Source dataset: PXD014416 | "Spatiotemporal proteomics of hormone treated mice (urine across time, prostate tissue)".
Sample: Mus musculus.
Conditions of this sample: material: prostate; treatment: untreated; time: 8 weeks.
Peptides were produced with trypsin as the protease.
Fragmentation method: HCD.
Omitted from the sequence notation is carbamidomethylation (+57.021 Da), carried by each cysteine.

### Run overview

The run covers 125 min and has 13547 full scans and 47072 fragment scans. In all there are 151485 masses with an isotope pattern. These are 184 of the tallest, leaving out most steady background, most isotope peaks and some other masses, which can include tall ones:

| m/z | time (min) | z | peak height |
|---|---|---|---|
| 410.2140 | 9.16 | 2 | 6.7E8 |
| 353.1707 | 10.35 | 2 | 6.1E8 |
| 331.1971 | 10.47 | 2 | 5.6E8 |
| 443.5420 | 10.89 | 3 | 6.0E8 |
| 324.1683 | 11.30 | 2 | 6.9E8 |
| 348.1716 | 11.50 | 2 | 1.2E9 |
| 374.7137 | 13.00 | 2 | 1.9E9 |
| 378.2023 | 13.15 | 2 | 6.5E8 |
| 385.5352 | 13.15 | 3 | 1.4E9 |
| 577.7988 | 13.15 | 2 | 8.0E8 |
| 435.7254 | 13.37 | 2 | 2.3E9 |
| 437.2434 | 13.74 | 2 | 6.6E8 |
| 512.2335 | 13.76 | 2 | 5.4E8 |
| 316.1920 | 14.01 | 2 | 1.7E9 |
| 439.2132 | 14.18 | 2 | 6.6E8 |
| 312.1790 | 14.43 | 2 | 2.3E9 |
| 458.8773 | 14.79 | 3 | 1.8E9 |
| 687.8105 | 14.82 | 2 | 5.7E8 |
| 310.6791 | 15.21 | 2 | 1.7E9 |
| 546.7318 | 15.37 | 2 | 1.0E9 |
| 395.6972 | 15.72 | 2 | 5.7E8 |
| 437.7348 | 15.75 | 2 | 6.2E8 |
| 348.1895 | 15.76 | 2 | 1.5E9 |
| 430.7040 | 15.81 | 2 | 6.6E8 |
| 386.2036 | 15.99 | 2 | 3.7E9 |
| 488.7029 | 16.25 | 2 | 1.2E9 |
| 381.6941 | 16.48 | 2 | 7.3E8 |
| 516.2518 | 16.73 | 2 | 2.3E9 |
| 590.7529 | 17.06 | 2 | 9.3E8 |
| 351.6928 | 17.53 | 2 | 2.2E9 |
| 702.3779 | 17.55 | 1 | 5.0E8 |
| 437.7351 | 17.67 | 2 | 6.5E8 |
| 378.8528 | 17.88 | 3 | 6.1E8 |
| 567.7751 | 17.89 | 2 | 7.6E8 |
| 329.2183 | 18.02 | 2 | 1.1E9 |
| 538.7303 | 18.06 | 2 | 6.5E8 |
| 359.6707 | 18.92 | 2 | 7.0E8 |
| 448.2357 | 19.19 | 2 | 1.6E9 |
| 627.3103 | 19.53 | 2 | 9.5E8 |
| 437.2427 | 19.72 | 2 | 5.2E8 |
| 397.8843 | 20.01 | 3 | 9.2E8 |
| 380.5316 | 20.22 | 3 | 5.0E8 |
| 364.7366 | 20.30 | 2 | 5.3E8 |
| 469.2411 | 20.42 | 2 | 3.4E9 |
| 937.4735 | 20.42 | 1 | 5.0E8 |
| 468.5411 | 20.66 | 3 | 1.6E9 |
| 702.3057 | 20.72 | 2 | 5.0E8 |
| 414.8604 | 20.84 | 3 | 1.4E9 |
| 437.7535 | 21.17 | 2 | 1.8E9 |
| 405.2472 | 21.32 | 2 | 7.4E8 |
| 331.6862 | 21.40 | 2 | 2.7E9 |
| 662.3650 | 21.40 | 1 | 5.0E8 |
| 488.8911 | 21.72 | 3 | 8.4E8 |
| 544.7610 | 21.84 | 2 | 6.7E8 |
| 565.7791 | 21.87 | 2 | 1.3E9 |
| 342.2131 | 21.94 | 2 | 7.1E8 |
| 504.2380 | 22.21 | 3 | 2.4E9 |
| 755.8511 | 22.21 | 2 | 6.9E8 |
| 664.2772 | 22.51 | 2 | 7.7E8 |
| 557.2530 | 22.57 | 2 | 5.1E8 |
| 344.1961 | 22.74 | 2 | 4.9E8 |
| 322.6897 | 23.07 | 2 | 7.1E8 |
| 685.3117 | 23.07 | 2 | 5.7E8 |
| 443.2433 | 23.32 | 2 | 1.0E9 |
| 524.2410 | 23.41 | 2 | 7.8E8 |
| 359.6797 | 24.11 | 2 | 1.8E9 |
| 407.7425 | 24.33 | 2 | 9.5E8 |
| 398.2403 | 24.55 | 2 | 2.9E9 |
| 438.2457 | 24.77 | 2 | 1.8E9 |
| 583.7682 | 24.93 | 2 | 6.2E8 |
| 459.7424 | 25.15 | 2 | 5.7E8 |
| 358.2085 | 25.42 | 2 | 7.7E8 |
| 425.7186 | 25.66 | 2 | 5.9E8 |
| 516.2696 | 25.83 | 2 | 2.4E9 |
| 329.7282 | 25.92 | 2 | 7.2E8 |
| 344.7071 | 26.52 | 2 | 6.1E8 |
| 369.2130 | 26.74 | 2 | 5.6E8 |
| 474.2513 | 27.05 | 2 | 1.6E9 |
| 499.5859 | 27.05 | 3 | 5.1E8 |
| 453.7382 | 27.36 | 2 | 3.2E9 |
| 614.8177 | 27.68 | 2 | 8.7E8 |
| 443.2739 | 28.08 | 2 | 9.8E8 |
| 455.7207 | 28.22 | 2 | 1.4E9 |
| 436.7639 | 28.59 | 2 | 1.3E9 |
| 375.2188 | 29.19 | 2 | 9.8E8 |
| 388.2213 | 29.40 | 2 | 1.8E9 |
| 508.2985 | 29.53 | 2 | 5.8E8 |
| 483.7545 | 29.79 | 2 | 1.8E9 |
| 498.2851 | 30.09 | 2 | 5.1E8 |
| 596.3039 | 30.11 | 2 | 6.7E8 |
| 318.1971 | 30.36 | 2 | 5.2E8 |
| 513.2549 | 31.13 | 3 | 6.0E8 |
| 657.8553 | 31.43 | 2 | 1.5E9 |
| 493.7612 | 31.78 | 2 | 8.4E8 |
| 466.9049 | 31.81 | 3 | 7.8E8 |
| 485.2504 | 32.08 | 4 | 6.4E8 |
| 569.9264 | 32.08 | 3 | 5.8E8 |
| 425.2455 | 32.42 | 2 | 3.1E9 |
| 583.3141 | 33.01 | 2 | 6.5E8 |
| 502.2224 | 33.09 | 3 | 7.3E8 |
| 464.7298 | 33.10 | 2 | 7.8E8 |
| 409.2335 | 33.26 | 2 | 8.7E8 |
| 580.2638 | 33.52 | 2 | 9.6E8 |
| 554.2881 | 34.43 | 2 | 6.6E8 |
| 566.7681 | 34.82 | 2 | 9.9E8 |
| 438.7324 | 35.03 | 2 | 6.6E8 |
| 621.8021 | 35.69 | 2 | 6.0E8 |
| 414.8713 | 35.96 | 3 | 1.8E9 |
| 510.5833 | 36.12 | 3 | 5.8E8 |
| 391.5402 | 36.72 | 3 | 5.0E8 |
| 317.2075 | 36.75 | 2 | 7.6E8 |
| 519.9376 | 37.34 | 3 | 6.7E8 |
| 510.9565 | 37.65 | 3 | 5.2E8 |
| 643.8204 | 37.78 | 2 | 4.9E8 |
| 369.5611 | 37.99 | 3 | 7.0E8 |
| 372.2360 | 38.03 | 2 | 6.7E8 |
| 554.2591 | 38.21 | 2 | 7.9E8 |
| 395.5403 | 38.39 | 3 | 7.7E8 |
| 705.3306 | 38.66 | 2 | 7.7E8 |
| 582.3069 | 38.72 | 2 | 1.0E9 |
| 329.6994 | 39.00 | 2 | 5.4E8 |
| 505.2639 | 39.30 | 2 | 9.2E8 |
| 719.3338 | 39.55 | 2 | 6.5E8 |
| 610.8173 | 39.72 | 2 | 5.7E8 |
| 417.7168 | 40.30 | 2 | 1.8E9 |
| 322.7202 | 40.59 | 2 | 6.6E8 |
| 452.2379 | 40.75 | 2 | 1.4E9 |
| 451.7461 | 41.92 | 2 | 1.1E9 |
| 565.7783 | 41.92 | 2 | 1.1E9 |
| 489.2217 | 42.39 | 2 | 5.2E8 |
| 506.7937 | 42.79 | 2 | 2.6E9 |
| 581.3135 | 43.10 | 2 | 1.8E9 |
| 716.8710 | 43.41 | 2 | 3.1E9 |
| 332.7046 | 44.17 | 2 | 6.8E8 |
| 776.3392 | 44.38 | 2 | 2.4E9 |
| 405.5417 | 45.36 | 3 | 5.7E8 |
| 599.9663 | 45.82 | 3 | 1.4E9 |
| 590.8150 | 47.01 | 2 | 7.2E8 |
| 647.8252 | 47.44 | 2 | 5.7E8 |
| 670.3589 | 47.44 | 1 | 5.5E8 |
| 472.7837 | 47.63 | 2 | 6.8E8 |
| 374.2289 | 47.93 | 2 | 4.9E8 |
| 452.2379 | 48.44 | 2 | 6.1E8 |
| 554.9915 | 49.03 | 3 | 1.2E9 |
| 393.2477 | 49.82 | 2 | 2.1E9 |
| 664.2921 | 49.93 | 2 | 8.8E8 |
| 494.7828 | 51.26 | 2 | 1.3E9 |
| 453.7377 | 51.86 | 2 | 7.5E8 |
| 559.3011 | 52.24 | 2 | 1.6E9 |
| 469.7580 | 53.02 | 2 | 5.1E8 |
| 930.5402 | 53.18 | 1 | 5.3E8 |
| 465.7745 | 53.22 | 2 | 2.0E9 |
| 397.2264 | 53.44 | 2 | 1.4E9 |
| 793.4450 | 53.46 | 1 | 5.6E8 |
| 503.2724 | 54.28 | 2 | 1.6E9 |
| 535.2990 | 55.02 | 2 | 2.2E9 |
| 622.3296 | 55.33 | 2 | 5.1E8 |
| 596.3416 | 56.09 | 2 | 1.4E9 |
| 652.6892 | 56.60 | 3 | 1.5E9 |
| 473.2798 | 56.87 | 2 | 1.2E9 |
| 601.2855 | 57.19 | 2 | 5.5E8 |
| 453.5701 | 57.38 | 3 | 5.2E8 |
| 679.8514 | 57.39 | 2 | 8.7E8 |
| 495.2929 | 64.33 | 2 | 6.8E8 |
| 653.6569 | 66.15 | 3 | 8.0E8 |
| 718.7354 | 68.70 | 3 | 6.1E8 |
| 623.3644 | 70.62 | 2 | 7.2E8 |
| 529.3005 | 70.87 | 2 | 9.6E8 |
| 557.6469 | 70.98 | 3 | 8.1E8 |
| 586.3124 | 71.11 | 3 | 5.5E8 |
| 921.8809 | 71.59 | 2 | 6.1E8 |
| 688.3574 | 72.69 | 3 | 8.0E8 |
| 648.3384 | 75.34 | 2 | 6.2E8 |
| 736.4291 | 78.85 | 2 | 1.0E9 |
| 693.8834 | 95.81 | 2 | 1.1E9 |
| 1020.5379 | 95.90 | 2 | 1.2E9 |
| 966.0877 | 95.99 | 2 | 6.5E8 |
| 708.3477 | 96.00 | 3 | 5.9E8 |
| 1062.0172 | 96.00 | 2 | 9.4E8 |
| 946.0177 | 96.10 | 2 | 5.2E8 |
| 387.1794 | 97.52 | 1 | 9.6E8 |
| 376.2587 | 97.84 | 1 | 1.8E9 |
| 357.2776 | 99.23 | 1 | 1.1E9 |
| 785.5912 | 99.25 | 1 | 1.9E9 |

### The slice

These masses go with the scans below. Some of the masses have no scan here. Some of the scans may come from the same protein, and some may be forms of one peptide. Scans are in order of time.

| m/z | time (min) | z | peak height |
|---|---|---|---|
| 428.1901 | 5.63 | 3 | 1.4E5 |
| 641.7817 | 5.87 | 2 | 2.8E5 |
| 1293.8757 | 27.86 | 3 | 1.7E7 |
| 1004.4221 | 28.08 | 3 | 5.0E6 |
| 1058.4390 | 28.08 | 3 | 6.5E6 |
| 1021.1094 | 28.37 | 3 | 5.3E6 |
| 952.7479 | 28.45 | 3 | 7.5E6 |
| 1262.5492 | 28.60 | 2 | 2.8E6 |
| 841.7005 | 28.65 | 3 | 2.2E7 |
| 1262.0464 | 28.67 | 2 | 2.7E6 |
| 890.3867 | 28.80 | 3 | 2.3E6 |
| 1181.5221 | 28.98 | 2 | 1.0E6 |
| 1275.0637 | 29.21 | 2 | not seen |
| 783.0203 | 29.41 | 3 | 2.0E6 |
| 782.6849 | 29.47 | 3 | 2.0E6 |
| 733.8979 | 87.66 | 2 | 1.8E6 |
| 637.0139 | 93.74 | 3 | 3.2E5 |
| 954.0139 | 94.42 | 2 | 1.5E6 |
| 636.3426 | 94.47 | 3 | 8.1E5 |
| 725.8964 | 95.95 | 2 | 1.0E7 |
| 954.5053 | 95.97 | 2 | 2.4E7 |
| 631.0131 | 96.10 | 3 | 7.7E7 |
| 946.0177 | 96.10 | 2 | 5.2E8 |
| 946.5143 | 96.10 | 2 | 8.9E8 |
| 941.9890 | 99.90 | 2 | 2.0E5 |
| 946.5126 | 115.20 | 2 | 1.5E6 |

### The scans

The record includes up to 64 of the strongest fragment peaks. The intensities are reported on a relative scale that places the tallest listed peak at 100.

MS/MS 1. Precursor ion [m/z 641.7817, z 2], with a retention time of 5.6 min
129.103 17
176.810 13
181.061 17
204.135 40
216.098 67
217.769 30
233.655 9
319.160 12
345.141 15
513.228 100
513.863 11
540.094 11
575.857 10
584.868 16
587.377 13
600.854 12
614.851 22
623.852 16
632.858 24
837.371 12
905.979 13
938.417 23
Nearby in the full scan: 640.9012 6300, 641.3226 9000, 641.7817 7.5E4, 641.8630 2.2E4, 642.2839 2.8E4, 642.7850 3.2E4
Suggested sequence: SQETCTEKDGK
Estimated probability: 99%
Could also be: none close
Peak labels: [(129.103, "y1-H2O+"), (204.135, "y2+"), (216.098, "b2+"), (319.160, "y3+"), (345.141, "b3+"), (837.371, "y7+"), (938.417, "y8+")]

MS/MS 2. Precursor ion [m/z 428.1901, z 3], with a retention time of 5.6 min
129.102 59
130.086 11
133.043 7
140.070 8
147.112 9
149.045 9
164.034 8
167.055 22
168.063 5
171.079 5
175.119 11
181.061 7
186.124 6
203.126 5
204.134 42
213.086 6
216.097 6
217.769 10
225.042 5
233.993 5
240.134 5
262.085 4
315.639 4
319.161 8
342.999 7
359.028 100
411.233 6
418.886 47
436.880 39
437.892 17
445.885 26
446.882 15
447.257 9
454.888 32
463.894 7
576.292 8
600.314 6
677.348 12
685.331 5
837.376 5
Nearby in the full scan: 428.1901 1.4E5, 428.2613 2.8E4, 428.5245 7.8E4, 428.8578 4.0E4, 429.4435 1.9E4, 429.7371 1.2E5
The same neutral mass as scan 1, at another charge and at about the same time. Shared peaks include that scan's b2+, y2+, y3+ and y7+.
Suggested sequence: SQETCTEKDGK
Estimated probability: 99%
Could also be: none close
Peak labels: [(129.102, "y1-H2O+"), (130.086, "y1-NH3+"), (133.043, "immonium C(cam)"), (147.112, "y1+"), (186.124, "y2-H2O+"), (204.134, "y2+"), (216.097, "b2+"), (319.161, "y3+"), (447.257, "y4+"), (576.292, "y5+"), (677.348, "y6+"), (837.376, "y7+")]

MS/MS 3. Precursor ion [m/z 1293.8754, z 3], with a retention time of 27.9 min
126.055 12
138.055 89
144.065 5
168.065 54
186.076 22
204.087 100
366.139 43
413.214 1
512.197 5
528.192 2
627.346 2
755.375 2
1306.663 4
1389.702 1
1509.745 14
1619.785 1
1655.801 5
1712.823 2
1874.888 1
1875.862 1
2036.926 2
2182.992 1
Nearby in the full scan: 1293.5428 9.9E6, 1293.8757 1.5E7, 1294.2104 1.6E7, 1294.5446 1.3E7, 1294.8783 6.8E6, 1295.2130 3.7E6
Suggested sequence: TYNTSITIHEK carrying about 2571 Da of N-glycan of unsettled composition, taking the precursor as the M+2 isotope peak
Estimated probability: 90%
Could also be: none close
Peak labels: [(138.055, "oxonium HexNAc fragment"), (144.065, "oxonium HexNAc fragment"), (168.065, "oxonium HexNAc-2H2O"), (186.076, "oxonium HexNAc-H2O"), (204.087, "oxonium HexNAc"), (366.139, "oxonium HexHexNAc"), (413.214, "y3+"), (512.197, "oxonium HexHexNAcFuc"), (528.192, "oxonium Hex2HexNAc"), (627.346, "y5+"), (755.375, "Y1++"), (1306.663, "Y0+"), (1509.745, "Y1+"), (1655.801, "Y1+Fuc+"), (1712.823, "Y2+"), (1874.888, "Y3+"), (2036.926, "Y4+")]

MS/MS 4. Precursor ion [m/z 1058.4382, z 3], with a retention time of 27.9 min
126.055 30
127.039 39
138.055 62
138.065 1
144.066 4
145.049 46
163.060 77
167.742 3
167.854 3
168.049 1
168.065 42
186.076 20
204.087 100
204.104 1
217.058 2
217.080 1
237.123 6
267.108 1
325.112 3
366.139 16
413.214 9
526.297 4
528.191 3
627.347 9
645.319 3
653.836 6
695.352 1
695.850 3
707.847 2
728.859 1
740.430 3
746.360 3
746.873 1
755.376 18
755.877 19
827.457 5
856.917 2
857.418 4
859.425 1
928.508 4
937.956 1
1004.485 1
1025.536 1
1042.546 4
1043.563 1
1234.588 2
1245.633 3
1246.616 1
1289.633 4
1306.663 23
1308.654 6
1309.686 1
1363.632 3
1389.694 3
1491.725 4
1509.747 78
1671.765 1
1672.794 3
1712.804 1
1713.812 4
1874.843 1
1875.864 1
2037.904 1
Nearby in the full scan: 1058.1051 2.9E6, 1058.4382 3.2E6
Suggested sequence: TYN[+1864.6342]TSITIHEK picked at isotope +2
Estimated probability: 90%
Could also be: none close
Peak labels: [(138.055, "oxonium HexNAc fragment"), (144.066, "oxonium HexNAc fragment"), (168.065, "oxonium HexNAc-2H2O"), (186.076, "oxonium HexNAc-H2O"), (204.087, "oxonium HexNAc"), (237.123, "a2+"), (267.108, "int HE"), (366.139, "oxonium HexHexNAc"), (413.214, "y3+"), (526.297, "y4+"), (528.191, "oxonium Hex2HexNAc"), (627.347, "y5+"), (653.836, "Y0++"), (740.430, "y6+"), (755.376, "Y1++"), (755.877, "Y1++ isotope"), (827.457, "y7+"), (856.917, "Y2++"), (857.418, "Y2++ isotope"), (928.508, "y8+"), (1025.536, "y9-NH3+"), (1042.546, "y9+"), (1306.663, "Y0+"), (1509.747, "Y1+"), (1712.804, "Y2+"), (1713.812, "Y2+ isotope")]

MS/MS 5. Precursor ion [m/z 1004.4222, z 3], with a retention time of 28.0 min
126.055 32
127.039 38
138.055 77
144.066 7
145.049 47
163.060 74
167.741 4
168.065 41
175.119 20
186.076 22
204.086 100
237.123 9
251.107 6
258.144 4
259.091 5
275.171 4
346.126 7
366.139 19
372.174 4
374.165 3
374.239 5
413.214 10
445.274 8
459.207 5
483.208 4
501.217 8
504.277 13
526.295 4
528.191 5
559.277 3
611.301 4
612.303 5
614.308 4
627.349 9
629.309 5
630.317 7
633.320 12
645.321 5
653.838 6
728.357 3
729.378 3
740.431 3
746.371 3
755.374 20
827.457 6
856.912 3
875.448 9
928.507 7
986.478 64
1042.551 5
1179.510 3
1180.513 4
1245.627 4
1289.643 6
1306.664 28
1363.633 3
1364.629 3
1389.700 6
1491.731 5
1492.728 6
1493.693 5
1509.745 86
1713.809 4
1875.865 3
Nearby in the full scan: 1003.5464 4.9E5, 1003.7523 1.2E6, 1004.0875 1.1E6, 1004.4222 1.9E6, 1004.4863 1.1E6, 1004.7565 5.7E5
Suggested sequence: TYN[+1702.5813]TSITIHEK picked at isotope +2
Estimated probability: 90%
Could also be: none close
Peak labels: [(138.055, "oxonium HexNAc fragment"), (144.066, "oxonium HexNAc fragment"), (168.065, "oxonium HexNAc-2H2O"), (186.076, "oxonium HexNAc-H2O"), (204.086, "oxonium HexNAc"), (237.123, "a2+"), (258.144, "y2-H2O+"), (366.139, "oxonium HexHexNAc"), (413.214, "y3+"), (526.295, "y4+"), (528.191, "oxonium Hex2HexNAc"), (627.349, "y5+"), (653.838, "Y0++"), (740.431, "y6+"), (755.374, "Y1++"), (827.457, "y7+"), (856.912, "Y2++"), (928.507, "y8+"), (1042.551, "y9+"), (1306.664, "Y0+"), (1509.745, "Y1+")]

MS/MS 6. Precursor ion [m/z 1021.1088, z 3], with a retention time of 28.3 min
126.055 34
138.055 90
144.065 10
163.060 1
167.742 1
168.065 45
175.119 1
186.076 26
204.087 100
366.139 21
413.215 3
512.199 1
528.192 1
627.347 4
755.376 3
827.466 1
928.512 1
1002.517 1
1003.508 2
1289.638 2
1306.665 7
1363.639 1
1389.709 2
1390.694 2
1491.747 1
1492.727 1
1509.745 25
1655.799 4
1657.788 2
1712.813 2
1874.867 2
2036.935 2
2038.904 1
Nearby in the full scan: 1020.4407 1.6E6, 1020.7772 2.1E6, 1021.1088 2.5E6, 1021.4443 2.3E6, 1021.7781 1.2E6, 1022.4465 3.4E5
Suggested sequence: TYNTSITIHEK carrying about 1753 Da of N-glycan of unsettled composition, taking the precursor as the M+2 isotope peak
Estimated probability: 90%
Could also be: none close
Peak labels: [(138.055, "oxonium HexNAc fragment"), (144.065, "oxonium HexNAc fragment"), (168.065, "oxonium HexNAc-2H2O"), (186.076, "oxonium HexNAc-H2O"), (204.087, "oxonium HexNAc"), (366.139, "oxonium HexHexNAc"), (413.215, "y3+"), (512.199, "oxonium HexHexNAcFuc"), (528.192, "oxonium Hex2HexNAc"), (627.347, "y5+"), (755.376, "Y1++"), (827.466, "y7+"), (928.512, "y8+"), (1306.665, "Y0+"), (1509.745, "Y1+"), (1655.799, "Y1+Fuc+"), (1712.813, "Y2+"), (1874.867, "Y3+"), (2036.935, "Y4+")]

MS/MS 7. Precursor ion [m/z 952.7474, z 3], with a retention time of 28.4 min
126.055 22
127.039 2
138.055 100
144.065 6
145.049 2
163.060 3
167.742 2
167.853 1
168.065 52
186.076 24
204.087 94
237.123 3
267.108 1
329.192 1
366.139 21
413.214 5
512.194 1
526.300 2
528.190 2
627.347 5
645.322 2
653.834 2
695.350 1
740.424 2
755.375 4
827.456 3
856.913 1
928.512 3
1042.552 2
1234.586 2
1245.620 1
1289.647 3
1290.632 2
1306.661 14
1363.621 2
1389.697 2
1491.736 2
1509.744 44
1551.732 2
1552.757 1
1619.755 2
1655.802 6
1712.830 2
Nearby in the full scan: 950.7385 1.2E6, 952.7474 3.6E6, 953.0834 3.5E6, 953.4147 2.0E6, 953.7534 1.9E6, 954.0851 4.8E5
Suggested sequence: TYNTSITIHEK with an N-glycan of about 1550 Da, composition not settled
Estimated probability: 90%
Could also be: none close
Peak labels: [(138.055, "oxonium HexNAc fragment"), (144.065, "oxonium HexNAc fragment"), (168.065, "oxonium HexNAc-2H2O"), (186.076, "oxonium HexNAc-H2O"), (204.087, "oxonium HexNAc"), (237.123, "a2+"), (267.108, "int HE"), (366.139, "oxonium HexHexNAc"), (413.214, "y3+"), (512.194, "oxonium HexHexNAcFuc"), (526.300, "y4+"), (528.190, "oxonium Hex2HexNAc"), (627.347, "y5+"), (653.834, "Y0++"), (740.424, "y6+"), (755.375, "Y1++"), (827.456, "y7+"), (856.913, "Y2++"), (928.512, "y8+"), (1042.552, "y9+"), (1306.661, "Y0+"), (1509.744, "Y1+"), (1655.802, "Y1+Fuc+"), (1712.830, "Y2+")]

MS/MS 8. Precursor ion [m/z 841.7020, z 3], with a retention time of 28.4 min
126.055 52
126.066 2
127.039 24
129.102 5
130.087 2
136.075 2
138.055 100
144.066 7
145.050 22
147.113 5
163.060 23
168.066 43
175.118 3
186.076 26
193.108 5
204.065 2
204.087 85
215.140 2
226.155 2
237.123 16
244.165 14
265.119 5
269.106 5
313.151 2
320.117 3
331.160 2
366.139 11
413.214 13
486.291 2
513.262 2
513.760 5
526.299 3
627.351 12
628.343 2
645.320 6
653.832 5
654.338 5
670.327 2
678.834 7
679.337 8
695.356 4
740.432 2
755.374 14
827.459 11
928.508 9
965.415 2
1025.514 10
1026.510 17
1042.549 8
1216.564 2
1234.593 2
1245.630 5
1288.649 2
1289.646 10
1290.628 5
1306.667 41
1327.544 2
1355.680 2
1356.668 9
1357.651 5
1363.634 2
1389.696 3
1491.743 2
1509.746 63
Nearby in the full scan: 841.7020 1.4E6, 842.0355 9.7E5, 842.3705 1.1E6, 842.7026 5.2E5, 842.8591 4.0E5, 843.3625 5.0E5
Suggested sequence: TYN[+1216.4229]TSITIHEK
Estimated probability: 90%
Could also be: none close
Peak labels: [(129.102, "y1-H2O+"), (130.087, "y1-NH3+"), (136.075, "immonium Y"), (138.055, "oxonium HexNAc fragment"), (144.066, "oxonium HexNAc fragment"), (147.113, "y1+"), (168.066, "oxonium HexNAc-2H2O"), (186.076, "oxonium HexNAc-H2O"), (204.087, "oxonium HexNAc"), (215.140, "int IT"), (237.123, "a2+"), (265.119, "b2+"), (366.139, "oxonium HexHexNAc"), (413.214, "y3+"), (513.262, "y9-NH3++"), (526.299, "y4+"), (627.351, "y5+"), (653.832, "Y0++"), (654.338, "Y0++ isotope"), (740.432, "y6+"), (755.374, "Y1++"), (827.459, "y7+"), (928.508, "y8+"), (1025.514, "y9-NH3+"), (1042.549, "y9+"), (1306.667, "Y0+"), (1509.746, "Y1+")]

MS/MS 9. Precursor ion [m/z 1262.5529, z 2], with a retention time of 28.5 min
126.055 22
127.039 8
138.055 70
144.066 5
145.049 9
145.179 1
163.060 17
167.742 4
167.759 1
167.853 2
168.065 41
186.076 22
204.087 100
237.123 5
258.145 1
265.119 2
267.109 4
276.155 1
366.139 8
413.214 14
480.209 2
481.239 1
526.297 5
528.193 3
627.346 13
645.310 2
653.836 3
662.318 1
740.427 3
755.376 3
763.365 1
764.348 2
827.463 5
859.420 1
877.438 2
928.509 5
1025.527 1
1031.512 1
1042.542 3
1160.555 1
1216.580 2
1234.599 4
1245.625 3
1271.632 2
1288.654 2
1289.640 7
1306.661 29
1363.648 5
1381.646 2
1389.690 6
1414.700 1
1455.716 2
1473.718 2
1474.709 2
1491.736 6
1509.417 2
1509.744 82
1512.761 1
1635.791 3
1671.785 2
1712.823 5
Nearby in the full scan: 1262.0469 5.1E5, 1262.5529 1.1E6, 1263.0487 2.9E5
Suggested sequence: TYN[+1216.4229]TSITIHEK picked at isotope +1
Estimated probability: 90%
Could also be: none close
Peak labels: [(138.055, "oxonium HexNAc fragment"), (144.066, "oxonium HexNAc fragment"), (168.065, "oxonium HexNAc-2H2O"), (186.076, "oxonium HexNAc-H2O"), (204.087, "oxonium HexNAc"), (237.123, "a2+"), (258.145, "y2-H2O+"), (265.119, "b2+"), (267.109, "int HE"), (276.155, "y2+"), (366.139, "oxonium HexHexNAc"), (413.214, "y3+"), (480.209, "b4+"), (481.239, "int TIHE"), (526.297, "y4+"), (528.193, "oxonium Hex2HexNAc"), (627.346, "y5+"), (653.836, "Y0++"), (662.318, "b6-H2O+"), (740.427, "y6+"), (755.376, "Y1++"), (763.365, "b7-H2O+"), (764.348, "b7-NH3+"), (827.463, "y7+"), (877.438, "b8-NH3+"), (928.509, "y8+"), (1025.527, "y9-NH3+"), (1031.512, "b9+"), (1042.542, "y9+"), (1160.555, "b10+"), (1306.661, "Y0+"), (1509.744, "Y1+"), (1712.823, "Y2+")]

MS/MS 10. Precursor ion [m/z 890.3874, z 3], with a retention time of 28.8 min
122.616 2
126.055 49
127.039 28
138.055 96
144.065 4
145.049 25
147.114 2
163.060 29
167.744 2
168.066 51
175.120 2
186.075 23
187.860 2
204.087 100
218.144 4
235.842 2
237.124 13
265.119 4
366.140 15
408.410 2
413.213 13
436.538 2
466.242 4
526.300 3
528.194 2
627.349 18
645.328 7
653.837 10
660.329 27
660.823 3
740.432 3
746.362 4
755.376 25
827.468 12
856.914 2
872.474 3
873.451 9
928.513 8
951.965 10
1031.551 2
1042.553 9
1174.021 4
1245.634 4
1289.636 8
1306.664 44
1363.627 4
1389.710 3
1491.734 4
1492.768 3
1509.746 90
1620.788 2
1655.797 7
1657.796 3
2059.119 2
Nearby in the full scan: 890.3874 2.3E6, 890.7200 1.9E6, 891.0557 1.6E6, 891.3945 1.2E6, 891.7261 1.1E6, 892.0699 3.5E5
Suggested sequence: TYN[+1362.4808]TSITIHEK
Estimated probability: 90%
Could also be: none close
Peak labels: [(138.055, "oxonium HexNAc fragment"), (144.065, "oxonium HexNAc fragment"), (147.114, "y1+"), (168.066, "oxonium HexNAc-2H2O"), (186.075, "oxonium HexNAc-H2O"), (204.087, "oxonium HexNAc"), (237.124, "a2+"), (265.119, "b2+"), (366.140, "oxonium HexHexNAc"), (413.213, "y3+"), (526.300, "y4+"), (528.194, "oxonium Hex2HexNAc"), (627.349, "y5+"), (653.837, "Y0++"), (740.432, "y6+"), (755.376, "Y1++"), (827.468, "y7+"), (856.914, "Y2++"), (928.513, "y8+"), (1042.553, "y9+"), (1306.664, "Y0+"), (1509.746, "Y1+"), (1655.797, "Y1+Fuc+")]

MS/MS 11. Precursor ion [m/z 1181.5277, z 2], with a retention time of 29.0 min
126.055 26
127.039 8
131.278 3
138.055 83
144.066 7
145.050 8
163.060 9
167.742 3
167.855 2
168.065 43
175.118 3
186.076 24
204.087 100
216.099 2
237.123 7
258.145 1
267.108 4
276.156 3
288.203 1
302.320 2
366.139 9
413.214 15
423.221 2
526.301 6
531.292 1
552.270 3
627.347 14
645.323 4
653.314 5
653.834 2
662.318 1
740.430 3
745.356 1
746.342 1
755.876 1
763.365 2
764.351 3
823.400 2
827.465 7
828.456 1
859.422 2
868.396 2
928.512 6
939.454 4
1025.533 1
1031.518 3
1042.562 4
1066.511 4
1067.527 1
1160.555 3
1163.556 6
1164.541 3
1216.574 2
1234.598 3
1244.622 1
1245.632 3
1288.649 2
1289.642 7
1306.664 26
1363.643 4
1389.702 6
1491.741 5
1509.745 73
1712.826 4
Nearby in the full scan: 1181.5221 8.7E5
Suggested sequence: TYN[+1054.3700]TSITIHEK picked at isotope +1
Estimated probability: 90%
Could also be: none close
Peak labels: [(138.055, "oxonium HexNAc fragment"), (144.066, "oxonium HexNAc fragment"), (168.065, "oxonium HexNAc-2H2O"), (186.076, "oxonium HexNAc-H2O"), (204.087, "oxonium HexNAc"), (216.099, "int NT"), (237.123, "a2+"), (258.145, "y2-H2O+"), (267.108, "int HE"), (276.156, "y2+"), (366.139, "oxonium HexHexNAc"), (413.214, "y3+"), (526.301, "y4+"), (627.347, "y5+"), (653.834, "Y0++"), (662.318, "b6-H2O+"), (740.430, "y6+"), (763.365, "b7-H2O+"), (764.351, "b7-NH3+"), (827.465, "y7+"), (928.512, "y8+"), (1025.533, "y9-NH3+"), (1031.518, "b9+"), (1042.562, "y9+"), (1160.555, "b10+"), (1306.664, "Y0+"), (1509.745, "Y1+"), (1712.826, "Y2+")]

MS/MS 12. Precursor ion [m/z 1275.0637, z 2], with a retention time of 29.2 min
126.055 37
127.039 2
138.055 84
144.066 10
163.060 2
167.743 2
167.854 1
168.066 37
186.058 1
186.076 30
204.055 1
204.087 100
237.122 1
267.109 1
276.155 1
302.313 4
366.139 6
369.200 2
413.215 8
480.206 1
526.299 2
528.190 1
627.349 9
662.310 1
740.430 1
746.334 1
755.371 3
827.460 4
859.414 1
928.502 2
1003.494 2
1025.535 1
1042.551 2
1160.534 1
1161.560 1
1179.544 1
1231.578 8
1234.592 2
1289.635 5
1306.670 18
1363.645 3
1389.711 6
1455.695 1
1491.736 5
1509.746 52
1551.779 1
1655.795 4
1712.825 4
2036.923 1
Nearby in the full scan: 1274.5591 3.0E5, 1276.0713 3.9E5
Suggested sequence: TYN[+1241.4545]TSITIHEK picked at isotope +1
Estimated probability: 90%
Could also be: none close
Peak labels: [(138.055, "oxonium HexNAc fragment"), (144.066, "oxonium HexNAc fragment"), (168.066, "oxonium HexNAc-2H2O"), (186.076, "oxonium HexNAc-H2O"), (204.087, "oxonium HexNAc"), (237.122, "a2+"), (267.109, "int HE"), (276.155, "y2+"), (366.139, "oxonium HexHexNAc"), (413.215, "y3+"), (480.206, "b4+"), (526.299, "y4+"), (528.190, "oxonium Hex2HexNAc"), (627.349, "y5+"), (662.310, "b6-H2O+"), (740.430, "y6+"), (755.371, "Y1++"), (827.460, "y7+"), (928.502, "y8+"), (1025.535, "y9-NH3+"), (1042.551, "y9+"), (1306.670, "Y0+"), (1509.746, "Y1+"), (1655.795, "Y1+Fuc+"), (1712.825, "Y2+"), (2036.923, "Y4+")]

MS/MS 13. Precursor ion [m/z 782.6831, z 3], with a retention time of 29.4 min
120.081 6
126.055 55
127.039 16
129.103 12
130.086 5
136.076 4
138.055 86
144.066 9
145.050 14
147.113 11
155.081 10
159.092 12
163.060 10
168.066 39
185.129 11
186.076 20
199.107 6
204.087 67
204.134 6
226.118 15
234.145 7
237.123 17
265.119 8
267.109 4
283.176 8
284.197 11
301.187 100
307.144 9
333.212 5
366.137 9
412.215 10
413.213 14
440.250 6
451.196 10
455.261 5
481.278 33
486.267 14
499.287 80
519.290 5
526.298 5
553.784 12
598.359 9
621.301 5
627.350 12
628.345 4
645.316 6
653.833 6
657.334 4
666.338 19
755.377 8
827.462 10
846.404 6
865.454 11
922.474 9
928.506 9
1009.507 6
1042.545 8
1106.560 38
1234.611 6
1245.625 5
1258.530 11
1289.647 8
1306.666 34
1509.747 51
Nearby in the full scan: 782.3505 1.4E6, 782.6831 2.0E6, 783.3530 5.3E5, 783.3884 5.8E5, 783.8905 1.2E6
Suggested sequence: TYNTSITIHEK plus an N-glycan near 1038 Da; its composition is open, taking the precursor as the M+1 isotope peak
Estimated probability: 90%
Could also be: none close
Peak labels: [(129.103, "y1-H2O+"), (130.086, "y1-NH3+"), (136.076, "immonium Y"), (138.055, "oxonium HexNAc fragment"), (144.066, "oxonium HexNAc fragment"), (147.113, "y1+"), (168.066, "oxonium HexNAc-2H2O"), (186.076, "oxonium HexNAc-H2O"), (204.087, "oxonium HexNAc"), (237.123, "a2+"), (265.119, "b2+"), (267.109, "int HE"), (366.137, "oxonium HexHexNAc"), (413.213, "y3+"), (526.298, "y4+"), (627.350, "y5+"), (653.833, "Y0++"), (755.377, "Y1++"), (827.462, "y7+"), (928.506, "y8+"), (1042.545, "y9+"), (1306.666, "Y0+"), (1509.747, "Y1+")]

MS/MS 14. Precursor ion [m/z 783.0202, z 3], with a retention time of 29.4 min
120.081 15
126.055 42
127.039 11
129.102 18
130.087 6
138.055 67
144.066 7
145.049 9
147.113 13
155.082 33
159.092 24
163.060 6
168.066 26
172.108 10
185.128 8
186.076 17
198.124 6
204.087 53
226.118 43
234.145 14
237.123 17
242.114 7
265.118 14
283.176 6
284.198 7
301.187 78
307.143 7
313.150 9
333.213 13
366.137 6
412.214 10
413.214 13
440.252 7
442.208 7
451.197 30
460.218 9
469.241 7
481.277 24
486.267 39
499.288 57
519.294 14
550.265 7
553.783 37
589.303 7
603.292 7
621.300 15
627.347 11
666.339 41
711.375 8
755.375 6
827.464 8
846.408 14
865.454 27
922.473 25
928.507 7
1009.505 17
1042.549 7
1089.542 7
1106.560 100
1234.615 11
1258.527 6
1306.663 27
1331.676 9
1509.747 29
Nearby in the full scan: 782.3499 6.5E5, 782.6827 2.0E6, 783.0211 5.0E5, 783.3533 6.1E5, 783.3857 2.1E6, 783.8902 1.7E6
Suggested sequence: TYNTSITIHEK carrying about 1038 Da of N-glycan of unsettled composition, taking the precursor as the M+2 isotope peak
Estimated probability: 90%
Could also be: none close
Peak labels: [(129.102, "y1-H2O+"), (130.087, "y1-NH3+"), (138.055, "oxonium HexNAc fragment"), (144.066, "oxonium HexNAc fragment"), (147.113, "y1+"), (168.066, "oxonium HexNAc-2H2O"), (186.076, "oxonium HexNAc-H2O"), (204.087, "oxonium HexNAc"), (237.123, "a2+"), (265.118, "b2+"), (366.137, "oxonium HexHexNAc"), (413.214, "y3+"), (627.347, "y5+"), (755.375, "Y1++"), (827.464, "y7+"), (928.507, "y8+"), (1042.549, "y9+"), (1306.663, "Y0+"), (1509.747, "Y1+")]

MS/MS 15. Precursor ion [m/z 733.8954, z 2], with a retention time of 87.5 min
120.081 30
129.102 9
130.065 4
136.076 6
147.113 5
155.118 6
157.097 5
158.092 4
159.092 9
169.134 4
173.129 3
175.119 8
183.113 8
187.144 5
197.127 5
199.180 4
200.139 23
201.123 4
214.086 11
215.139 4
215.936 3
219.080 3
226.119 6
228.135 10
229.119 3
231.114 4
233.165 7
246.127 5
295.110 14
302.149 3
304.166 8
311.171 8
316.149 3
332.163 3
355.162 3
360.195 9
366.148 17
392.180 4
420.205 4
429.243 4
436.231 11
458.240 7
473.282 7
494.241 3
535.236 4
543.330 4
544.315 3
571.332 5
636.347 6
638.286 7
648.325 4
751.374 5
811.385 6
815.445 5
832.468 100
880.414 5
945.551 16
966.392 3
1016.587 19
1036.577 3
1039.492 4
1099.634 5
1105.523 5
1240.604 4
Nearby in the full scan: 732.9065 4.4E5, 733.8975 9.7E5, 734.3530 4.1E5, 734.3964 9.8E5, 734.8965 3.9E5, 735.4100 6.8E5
Suggested sequence: GVFM[+15.9949]ALPVYLAGGR
Estimated probability: 99%
Could also be: none close
Peak labels: [(120.081, "immonium F"), (129.102, "a2+"), (136.076, "immonium Y"), (157.097, "b2+"), (158.092, "y1-NH3+"), (169.134, "int PV-CO"), (175.119, "y1+"), (197.127, "int PV"), (219.080, "int M[+15.9949]A"), (295.110, "int FM[+15.9949]"), (304.166, "b3+"), (332.163, "int M[+15.9949]AL"), (360.195, "y4+"), (366.148, "int FM[+15.9949]A"), (458.240, "b5-CH4SO+"), (473.282, "y5+"), (544.315, "int PVYLA"), (636.347, "y6+"), (815.445, "y8-NH3+"), (832.468, "y8+"), (945.551, "y9+"), (1016.587, "y10+")]

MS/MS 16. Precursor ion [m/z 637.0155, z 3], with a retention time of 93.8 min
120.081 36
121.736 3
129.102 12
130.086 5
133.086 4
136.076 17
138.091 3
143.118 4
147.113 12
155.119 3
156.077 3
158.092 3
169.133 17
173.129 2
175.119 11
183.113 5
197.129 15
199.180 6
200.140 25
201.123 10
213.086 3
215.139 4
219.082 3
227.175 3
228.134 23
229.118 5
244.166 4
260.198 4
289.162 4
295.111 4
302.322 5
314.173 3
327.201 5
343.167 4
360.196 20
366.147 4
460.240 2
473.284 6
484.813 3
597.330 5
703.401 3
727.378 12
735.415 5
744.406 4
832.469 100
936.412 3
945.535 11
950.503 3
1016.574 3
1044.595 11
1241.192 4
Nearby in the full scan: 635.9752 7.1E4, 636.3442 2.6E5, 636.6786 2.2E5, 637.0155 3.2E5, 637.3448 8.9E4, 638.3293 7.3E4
Suggested sequence: VQVNGVFM[+15.9949]ALPVYLAGGR picked at isotope +2
Estimated probability: 99%
Could also be: none close
Peak labels: [(120.081, "immonium F"), (136.076, "immonium Y"), (158.092, "y1-NH3+"), (169.133, "int PV-CO"), (175.119, "y1+"), (197.129, "int PV"), (200.140, "a2+"), (219.082, "int M[+15.9949]A"), (228.134, "b2+"), (289.162, "y3+"), (295.111, "int FM[+15.9949]"), (327.201, "b3+"), (343.167, "y4-NH3+"), (360.196, "y4+"), (366.147, "int FM[+15.9949]A"), (473.284, "y5+"), (597.330, "b6+"), (727.378, "b7-NH3+"), (735.415, "y7+"), (744.406, "b7+"), (832.469, "y8+"), (945.535, "y9+"), (1016.574, "y10+")]

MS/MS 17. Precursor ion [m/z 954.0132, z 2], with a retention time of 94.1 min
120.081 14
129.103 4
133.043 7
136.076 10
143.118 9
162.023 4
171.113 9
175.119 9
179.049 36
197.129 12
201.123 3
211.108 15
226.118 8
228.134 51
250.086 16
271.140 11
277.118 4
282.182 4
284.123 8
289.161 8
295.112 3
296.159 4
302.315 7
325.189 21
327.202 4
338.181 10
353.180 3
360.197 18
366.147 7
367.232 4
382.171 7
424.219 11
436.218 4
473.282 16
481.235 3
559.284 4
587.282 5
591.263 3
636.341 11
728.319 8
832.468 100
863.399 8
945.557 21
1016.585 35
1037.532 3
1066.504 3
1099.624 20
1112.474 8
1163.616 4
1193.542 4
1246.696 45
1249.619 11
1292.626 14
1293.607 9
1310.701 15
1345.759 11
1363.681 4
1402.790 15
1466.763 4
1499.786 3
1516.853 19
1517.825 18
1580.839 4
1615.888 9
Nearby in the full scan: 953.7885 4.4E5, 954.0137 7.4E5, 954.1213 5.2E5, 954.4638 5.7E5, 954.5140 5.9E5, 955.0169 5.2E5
Relative to scan 15, the neutral mass is about 440.24 Da heavier. Shared peaks include that scan's y1+, y4+, y5+, y6+, y8+, y9+ and y10+.
Suggested sequence: VQVNGVFM[+15.9949]ALPVYLAGGR
Estimated probability: 99%
Could also be: none close
Peak labels: [(120.081, "immonium F"), (136.076, "immonium Y"), (175.119, "y1+"), (197.129, "int PV"), (211.108, "b2-NH3+"), (228.134, "b2+"), (271.140, "int VNG"), (282.182, "int ALP"), (289.161, "y3+"), (295.112, "int FM[+15.9949]"), (327.202, "b3+"), (360.197, "y4+"), (366.147, "int FM[+15.9949]A"), (424.219, "b4-NH3+"), (473.282, "y5+"), (481.235, "b5-NH3+"), (636.341, "y6+"), (832.468, "y8+"), (945.557, "y9+"), (1016.585, "y10+"), (1099.624, "y11-CH4SO+"), (1163.616, "y11+"), (1246.696, "y12-CH4SO+"), (1310.701, "y12+"), (1345.759, "y13-CH4SO+"), (1402.790, "y14-CH4SO+"), (1466.763, "y14+"), (1580.839, "y15+"), (1615.888, "y16-CH4SO+")]

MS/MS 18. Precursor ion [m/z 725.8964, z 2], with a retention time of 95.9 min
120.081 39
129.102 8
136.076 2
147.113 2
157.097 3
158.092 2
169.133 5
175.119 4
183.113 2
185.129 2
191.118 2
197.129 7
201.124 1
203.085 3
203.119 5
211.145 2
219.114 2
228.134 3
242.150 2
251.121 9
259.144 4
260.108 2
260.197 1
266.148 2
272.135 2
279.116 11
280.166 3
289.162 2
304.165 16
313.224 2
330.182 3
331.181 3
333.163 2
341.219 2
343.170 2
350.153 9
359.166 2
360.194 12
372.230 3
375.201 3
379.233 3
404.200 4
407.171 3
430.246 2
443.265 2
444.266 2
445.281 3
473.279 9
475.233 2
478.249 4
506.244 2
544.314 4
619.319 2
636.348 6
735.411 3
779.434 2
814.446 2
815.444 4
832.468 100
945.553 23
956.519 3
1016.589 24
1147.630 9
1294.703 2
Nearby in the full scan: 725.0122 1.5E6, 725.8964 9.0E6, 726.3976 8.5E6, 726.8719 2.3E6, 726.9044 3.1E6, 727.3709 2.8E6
Compared with scan 15, the neutral mass is about 16.00 Da lighter. The peaks in common include scan 15's b2+, b3+, y1+, y5+, y6+, y8+, y9+ and y10+.
Suggested sequence: GVFMALPVYLAGGR
Estimated probability: 99%
Could also be: none close
Peak labels: [(120.081, "immonium F"), (129.102, "a2+"), (136.076, "immonium Y"), (157.097, "b2+"), (158.092, "y1-NH3+"), (169.133, "int PV-CO"), (175.119, "y1+"), (185.129, "int AL"), (197.129, "int PV"), (203.085, "int MA"), (211.145, "int LP"), (242.150, "int LAG"), (251.121, "int FM-CO"), (272.135, "y3-NH3+"), (279.116, "int FM"), (289.162, "y3+"), (304.165, "b3+"), (343.170, "y4-NH3+"), (350.153, "int FMA"), (360.194, "int PVY"), (473.279, "y5+"), (478.249, "a5+"), (506.244, "b5+"), (544.314, "int PVYLA"), (636.348, "y6+"), (735.411, "y7+"), (815.444, "b8+"), (832.468, "y8+"), (945.553, "y9+"), (1016.589, "y10+"), (1147.630, "y11+"), (1294.703, "y12+")]

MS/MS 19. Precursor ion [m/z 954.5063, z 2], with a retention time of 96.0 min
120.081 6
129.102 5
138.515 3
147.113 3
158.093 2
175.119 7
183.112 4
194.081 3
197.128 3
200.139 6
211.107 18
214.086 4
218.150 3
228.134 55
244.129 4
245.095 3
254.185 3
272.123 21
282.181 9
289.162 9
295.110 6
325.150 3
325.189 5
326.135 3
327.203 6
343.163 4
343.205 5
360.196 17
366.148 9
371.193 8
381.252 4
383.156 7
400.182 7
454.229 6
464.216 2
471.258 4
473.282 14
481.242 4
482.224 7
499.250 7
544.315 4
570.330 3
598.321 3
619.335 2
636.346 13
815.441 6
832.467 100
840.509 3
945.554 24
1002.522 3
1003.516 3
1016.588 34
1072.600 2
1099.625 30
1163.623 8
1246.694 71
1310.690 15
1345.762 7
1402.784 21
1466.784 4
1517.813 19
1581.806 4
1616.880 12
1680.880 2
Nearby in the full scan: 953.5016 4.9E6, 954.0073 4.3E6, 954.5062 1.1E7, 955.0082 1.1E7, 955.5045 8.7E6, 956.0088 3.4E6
Relative to scan 17, this peptide measures about 0.99 Da heavier. Shared peaks include that scan's y5+, y6+, y8+, y9+, y10+, y11+, y12+ and y14+. Shifted by that mass: that scan's y15+ to 1581.806.
Suggested sequence: VQVN[+0.9840]GVFM[+15.9949]ALPVYLAGGR
Estimated probability: 99%
Could also be: none close
Peak labels: [(120.081, "immonium F"), (158.093, "y1-NH3+"), (175.119, "y1+"), (197.128, "int PV"), (200.139, "a2+"), (211.107, "b2-NH3+"), (228.134, "b2+"), (272.123, "int VN[+0.9840]G"), (282.181, "int ALP"), (289.162, "y3+"), (295.110, "int FM[+15.9949]"), (327.203, "b3+"), (343.163, "int QVN[+0.9840]"), (360.196, "y4+"), (366.148, "int FM[+15.9949]A"), (371.193, "int VN[+0.9840]GV"), (381.252, "int ALPV"), (400.182, "int QVN[+0.9840]G"), (471.258, "a5+"), (473.282, "y5+"), (481.242, "b5-H2O+"), (482.224, "b5-NH3+"), (499.250, "b5+"), (544.315, "int PVYLA"), (598.321, "b6+"), (636.346, "y6+"), (815.441, "y8-NH3+"), (832.467, "y8+"), (945.554, "y9+"), (1016.588, "y10+"), (1099.625, "y11-CH4SO+"), (1163.623, "y11+"), (1246.694, "y12-CH4SO+"), (1310.690, "y12+"), (1345.762, "y13-CH4SO+"), (1402.784, "y14-CH4SO+"), (1466.784, "y14+"), (1517.813, "y15-CH4SO+"), (1581.806, "y15+"), (1616.880, "y16-CH4SO+"), (1680.880, "y16+")]

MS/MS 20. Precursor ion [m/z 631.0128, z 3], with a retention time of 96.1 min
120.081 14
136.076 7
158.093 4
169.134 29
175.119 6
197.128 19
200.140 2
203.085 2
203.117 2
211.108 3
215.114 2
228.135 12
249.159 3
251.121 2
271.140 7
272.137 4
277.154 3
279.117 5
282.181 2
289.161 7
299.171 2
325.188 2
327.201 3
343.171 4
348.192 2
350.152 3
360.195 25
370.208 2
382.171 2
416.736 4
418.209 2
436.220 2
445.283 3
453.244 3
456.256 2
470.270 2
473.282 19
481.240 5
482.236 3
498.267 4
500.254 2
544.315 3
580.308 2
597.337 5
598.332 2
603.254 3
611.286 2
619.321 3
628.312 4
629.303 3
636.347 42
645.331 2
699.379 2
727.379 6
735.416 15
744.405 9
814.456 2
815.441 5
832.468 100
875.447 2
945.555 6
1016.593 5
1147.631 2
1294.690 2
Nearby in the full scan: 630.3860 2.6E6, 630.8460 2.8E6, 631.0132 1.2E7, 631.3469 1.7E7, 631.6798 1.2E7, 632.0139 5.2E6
Compared with scan 17, this peptide measures about 16.00 Da lighter. Shared peaks include that scan's y1+, y3+, y4+, y5+, y6+, y8+, y9+ and y10+. Shifted by that mass: scan 17's y11+ to 1147.631, y12+ to 1294.690.
Suggested sequence: VQVNGVFMALPVYLAGGR
Estimated probability: 99%
Could also be: none close
Peak labels: [(120.081, "immonium F"), (136.076, "immonium Y"), (158.093, "y1-NH3+"), (169.134, "int PV-CO"), (175.119, "y1+"), (197.128, "int PV"), (200.140, "a2+"), (203.085, "int MA"), (211.108, "b2-NH3+"), (215.114, "y2-NH3+"), (228.135, "b2+"), (249.159, "int YL-CO"), (251.121, "int FM-CO"), (271.140, "int VNG"), (272.137, "y3-NH3+"), (277.154, "int YL"), (279.117, "int FM"), (282.181, "int ALP"), (289.161, "y3+"), (299.171, "int LAGG"), (327.201, "b3+"), (343.171, "y4-NH3+"), (348.192, "int YLA"), (350.152, "int FMA"), (360.195, "y4+"), (370.208, "int VNGV"), (416.736, "y8++"), (418.209, "int NGVF"), (456.256, "y5-NH3+"), (470.270, "a5+"), (473.282, "y5+"), (481.240, "b5-NH3+"), (498.267, "b5+"), (544.315, "int PVYLA"), (580.308, "b6-NH3+"), (597.337, "b6+"), (619.321, "y6-NH3+"), (636.347, "y6+"), (727.379, "b7-NH3+"), (735.416, "y7+"), (744.405, "b7+"), (815.441, "y8-NH3+"), (832.468, "y8+"), (875.447, "b8+"), (945.555, "y9+"), (1016.593, "y10+"), (1147.631, "y11+"), (1294.690, "y12+")]

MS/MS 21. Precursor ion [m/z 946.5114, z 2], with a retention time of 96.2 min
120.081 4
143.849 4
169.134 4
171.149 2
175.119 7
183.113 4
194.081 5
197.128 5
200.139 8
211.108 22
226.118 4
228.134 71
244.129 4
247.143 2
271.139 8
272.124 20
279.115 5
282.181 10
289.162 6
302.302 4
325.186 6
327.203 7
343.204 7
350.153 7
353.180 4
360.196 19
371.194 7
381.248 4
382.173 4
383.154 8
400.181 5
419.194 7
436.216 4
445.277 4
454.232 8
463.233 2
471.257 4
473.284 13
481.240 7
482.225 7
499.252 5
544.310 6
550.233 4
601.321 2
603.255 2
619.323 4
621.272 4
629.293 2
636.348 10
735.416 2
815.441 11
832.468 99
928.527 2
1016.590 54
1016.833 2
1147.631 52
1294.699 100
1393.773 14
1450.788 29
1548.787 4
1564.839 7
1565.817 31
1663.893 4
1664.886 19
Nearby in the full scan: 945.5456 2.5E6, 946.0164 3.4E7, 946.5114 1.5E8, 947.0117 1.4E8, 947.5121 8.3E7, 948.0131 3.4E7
Compared with scan 20, this peptide measures about 0.99 Da heavier. Shared peaks include that scan's y4+, y5+, y6+, y7+, y8+, y10+, y11+ and y12+. Moved by the same mass: scan 20's b5+ to 499.252.
Suggested sequence: VQVN[+0.9840]GVFMALPVYLAGGR
Estimated probability: 99%
Could also be: none close
Peak labels: [(120.081, "immonium F"), (169.134, "int PV-CO"), (175.119, "y1+"), (197.128, "int PV"), (200.139, "a2+"), (211.108, "b2-NH3+"), (228.134, "b2+"), (247.143, "int VF"), (272.124, "int VN[+0.9840]G"), (279.115, "int FM"), (282.181, "int ALP"), (289.162, "y3+"), (327.203, "b3+"), (350.153, "int FMA"), (360.196, "y4+"), (371.194, "int VN[+0.9840]GV"), (381.248, "int ALPV"), (400.181, "int QVN[+0.9840]G"), (419.194, "int N[+0.9840]GVF"), (471.257, "a5+"), (473.284, "y5+"), (481.240, "b5-H2O+"), (482.225, "b5-NH3+"), (499.252, "b5+"), (544.310, "int PVYLA"), (619.323, "y6-NH3+"), (636.348, "y6+"), (735.416, "y7+"), (815.441, "y8-NH3+"), (832.468, "y8+"), (928.527, "y9-NH3+"), (1016.590, "y10+"), (1147.631, "y11+"), (1294.699, "y12+"), (1393.773, "y13+"), (1450.788, "y14+"), (1548.787, "y15-NH3+"), (1565.817, "y15+"), (1664.886, "y16+")]

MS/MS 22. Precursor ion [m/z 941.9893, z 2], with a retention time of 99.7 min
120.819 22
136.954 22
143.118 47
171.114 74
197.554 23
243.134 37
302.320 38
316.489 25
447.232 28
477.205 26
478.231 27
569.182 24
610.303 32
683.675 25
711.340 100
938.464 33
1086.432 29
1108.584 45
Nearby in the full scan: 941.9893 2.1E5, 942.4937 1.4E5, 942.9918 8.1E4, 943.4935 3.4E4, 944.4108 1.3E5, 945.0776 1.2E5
Suggested sequence: AVLETNFGLQVTYNWK
Estimated probability: 90%
Could also be: none close
Peak labels: [(143.118, "a2+"), (171.114, "b2+"), (243.134, "int LE"), (447.232, "y3+"), (478.231, "int VTYN"), (610.303, "y4+"), (711.340, "y5+"), (938.464, "y7+"), (1108.584, "y9+")]

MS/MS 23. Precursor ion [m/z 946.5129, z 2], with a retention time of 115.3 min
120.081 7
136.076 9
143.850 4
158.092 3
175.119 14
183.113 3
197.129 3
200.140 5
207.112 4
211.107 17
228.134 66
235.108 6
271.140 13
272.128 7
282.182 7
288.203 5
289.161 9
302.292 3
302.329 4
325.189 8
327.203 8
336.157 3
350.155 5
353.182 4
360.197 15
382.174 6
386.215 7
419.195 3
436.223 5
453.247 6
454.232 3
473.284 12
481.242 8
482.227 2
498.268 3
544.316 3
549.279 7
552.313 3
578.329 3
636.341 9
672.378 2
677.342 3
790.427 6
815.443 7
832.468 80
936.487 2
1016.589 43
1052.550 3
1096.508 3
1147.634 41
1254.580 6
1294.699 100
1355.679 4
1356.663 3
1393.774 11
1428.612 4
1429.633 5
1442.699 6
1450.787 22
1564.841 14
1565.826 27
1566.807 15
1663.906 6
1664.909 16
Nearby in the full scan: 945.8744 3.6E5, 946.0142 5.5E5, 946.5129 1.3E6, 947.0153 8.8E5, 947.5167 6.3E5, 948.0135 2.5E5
Suggested sequence: VQVNGVFMALPVYLAGGR picked at isotope +1
Estimated probability: 80%
Could also be: VQVN[+0.9840]GVFMALPVYLAGGR [20%]
Either deamidation, or the instrument picked a heavier isotope.
Peak labels under the best match: [(120.081, "immonium F"), (136.076, "immonium Y"), (158.092, "y1-NH3+"), (175.119, "y1+"), (197.129, "int PV"), (200.140, "a2+"), (211.107, "b2-NH3+"), (228.134, "b2+"), (271.140, "int VNG"), (282.182, "int ALP"), (289.161, "y3+"), (327.203, "b3+"), (350.155, "int FMA"), (360.197, "y4+"), (473.284, "y5+"), (481.242, "b5-NH3+"), (498.268, "b5+"), (544.316, "int PVYLA"), (636.341, "y6+"), (815.443, "y8-NH3+"), (832.468, "y8+"), (1016.589, "y10+"), (1147.634, "y11+"), (1294.699, "y12+"), (1393.774, "y13+"), (1450.787, "y14+"), (1564.841, "y15+"), (1663.906, "y16+"), (1664.909, "y16+ isotope")]

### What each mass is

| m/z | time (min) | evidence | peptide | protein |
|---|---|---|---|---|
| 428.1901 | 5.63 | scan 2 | SQETCTEKDGK | Fcgbpl1 |
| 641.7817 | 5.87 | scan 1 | SQETCTEKDGK | Fcgbpl1 |
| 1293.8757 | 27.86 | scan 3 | TYNTSITIHEK with an N-glycan of about 2571 Da, composition not settled, taking the precursor as the M+2 isotope peak | Fcgbpl1 |
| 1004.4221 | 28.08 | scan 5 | TYN[+1702.5813]TSITIHEK picked at isotope +2 | Fcgbpl1 |
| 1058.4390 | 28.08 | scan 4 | TYN[+1864.6342]TSITIHEK picked at isotope +2 | Fcgbpl1 |
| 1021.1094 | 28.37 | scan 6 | TYNTSITIHEK carrying about 1753 Da of N-glycan of unsettled composition, taking the precursor as the M+2 isotope peak | Fcgbpl1 |
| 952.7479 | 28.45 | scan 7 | TYNTSITIHEK plus an N-glycan near 1550 Da; its composition is open | Fcgbpl1 |
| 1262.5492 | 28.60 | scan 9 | TYN[+1216.4229]TSITIHEK picked at isotope +1 | Fcgbpl1 |
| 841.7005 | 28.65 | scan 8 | TYN[+1216.4229]TSITIHEK | Fcgbpl1 |
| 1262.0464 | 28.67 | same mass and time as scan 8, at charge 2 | TYN[+1216.4229]TSITIHEK | Fcgbpl1 |
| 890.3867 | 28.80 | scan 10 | TYN[+1362.4808]TSITIHEK | Fcgbpl1 |
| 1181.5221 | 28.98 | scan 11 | TYN[+1054.3700]TSITIHEK picked at isotope +1 | Fcgbpl1 |
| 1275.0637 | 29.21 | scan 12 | TYN[+1241.4545]TSITIHEK picked at isotope +1 | Fcgbpl1 |
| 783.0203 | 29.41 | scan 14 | TYNTSITIHEK carrying about 1038 Da of N-glycan of unsettled composition, taking the precursor as the M+2 isotope peak | Fcgbpl1 |
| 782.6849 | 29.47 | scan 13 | TYNTSITIHEK with an N-glycan of about 1038 Da, composition not settled, taking the precursor as the M+1 isotope peak | Fcgbpl1 |
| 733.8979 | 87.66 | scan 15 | GVFM[+15.9949]ALPVYLAGGR | Fcgbpl1 |
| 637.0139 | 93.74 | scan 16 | VQVNGVFM[+15.9949]ALPVYLAGGR picked at isotope +2 | Fcgbpl1 |
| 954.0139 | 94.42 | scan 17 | VQVNGVFM[+15.9949]ALPVYLAGGR | Fcgbpl1 |
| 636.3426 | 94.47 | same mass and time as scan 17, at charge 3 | VQVNGVFM[+15.9949]ALPVYLAGGR | Fcgbpl1 |
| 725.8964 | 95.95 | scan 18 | GVFMALPVYLAGGR | Fcgbpl1 |
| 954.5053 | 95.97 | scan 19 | VQVN[+0.9840]GVFM[+15.9949]ALPVYLAGGR | Fcgbpl1 |
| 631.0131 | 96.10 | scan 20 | VQVNGVFMALPVYLAGGR | Fcgbpl1 |
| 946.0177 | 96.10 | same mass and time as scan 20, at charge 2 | VQVNGVFMALPVYLAGGR | Fcgbpl1 |
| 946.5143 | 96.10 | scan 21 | VQVN[+0.9840]GVFMALPVYLAGGR | Fcgbpl1 |
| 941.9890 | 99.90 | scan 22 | AVLETNFGLQVTYNWK | Fcgbpl1 |
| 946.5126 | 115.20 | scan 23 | VQVNGVFMALPVYLAGGR picked at isotope +1 (uncertain) | Fcgbpl1 |

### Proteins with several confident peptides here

- Scans 1, 2, 3, 4, 5, 6, 7, 8, 9, 10, 11, 12, 13, 14, 15, 16, 17, 18, 19, 20, 21, 22 and 23: 5 peptides of Mucin-2 (Fcgbpl1, E9PVG8). These scans cover residues 1231-1241, 1318-1328, 1333-1350 and 1360-1375 of its 2581 residues.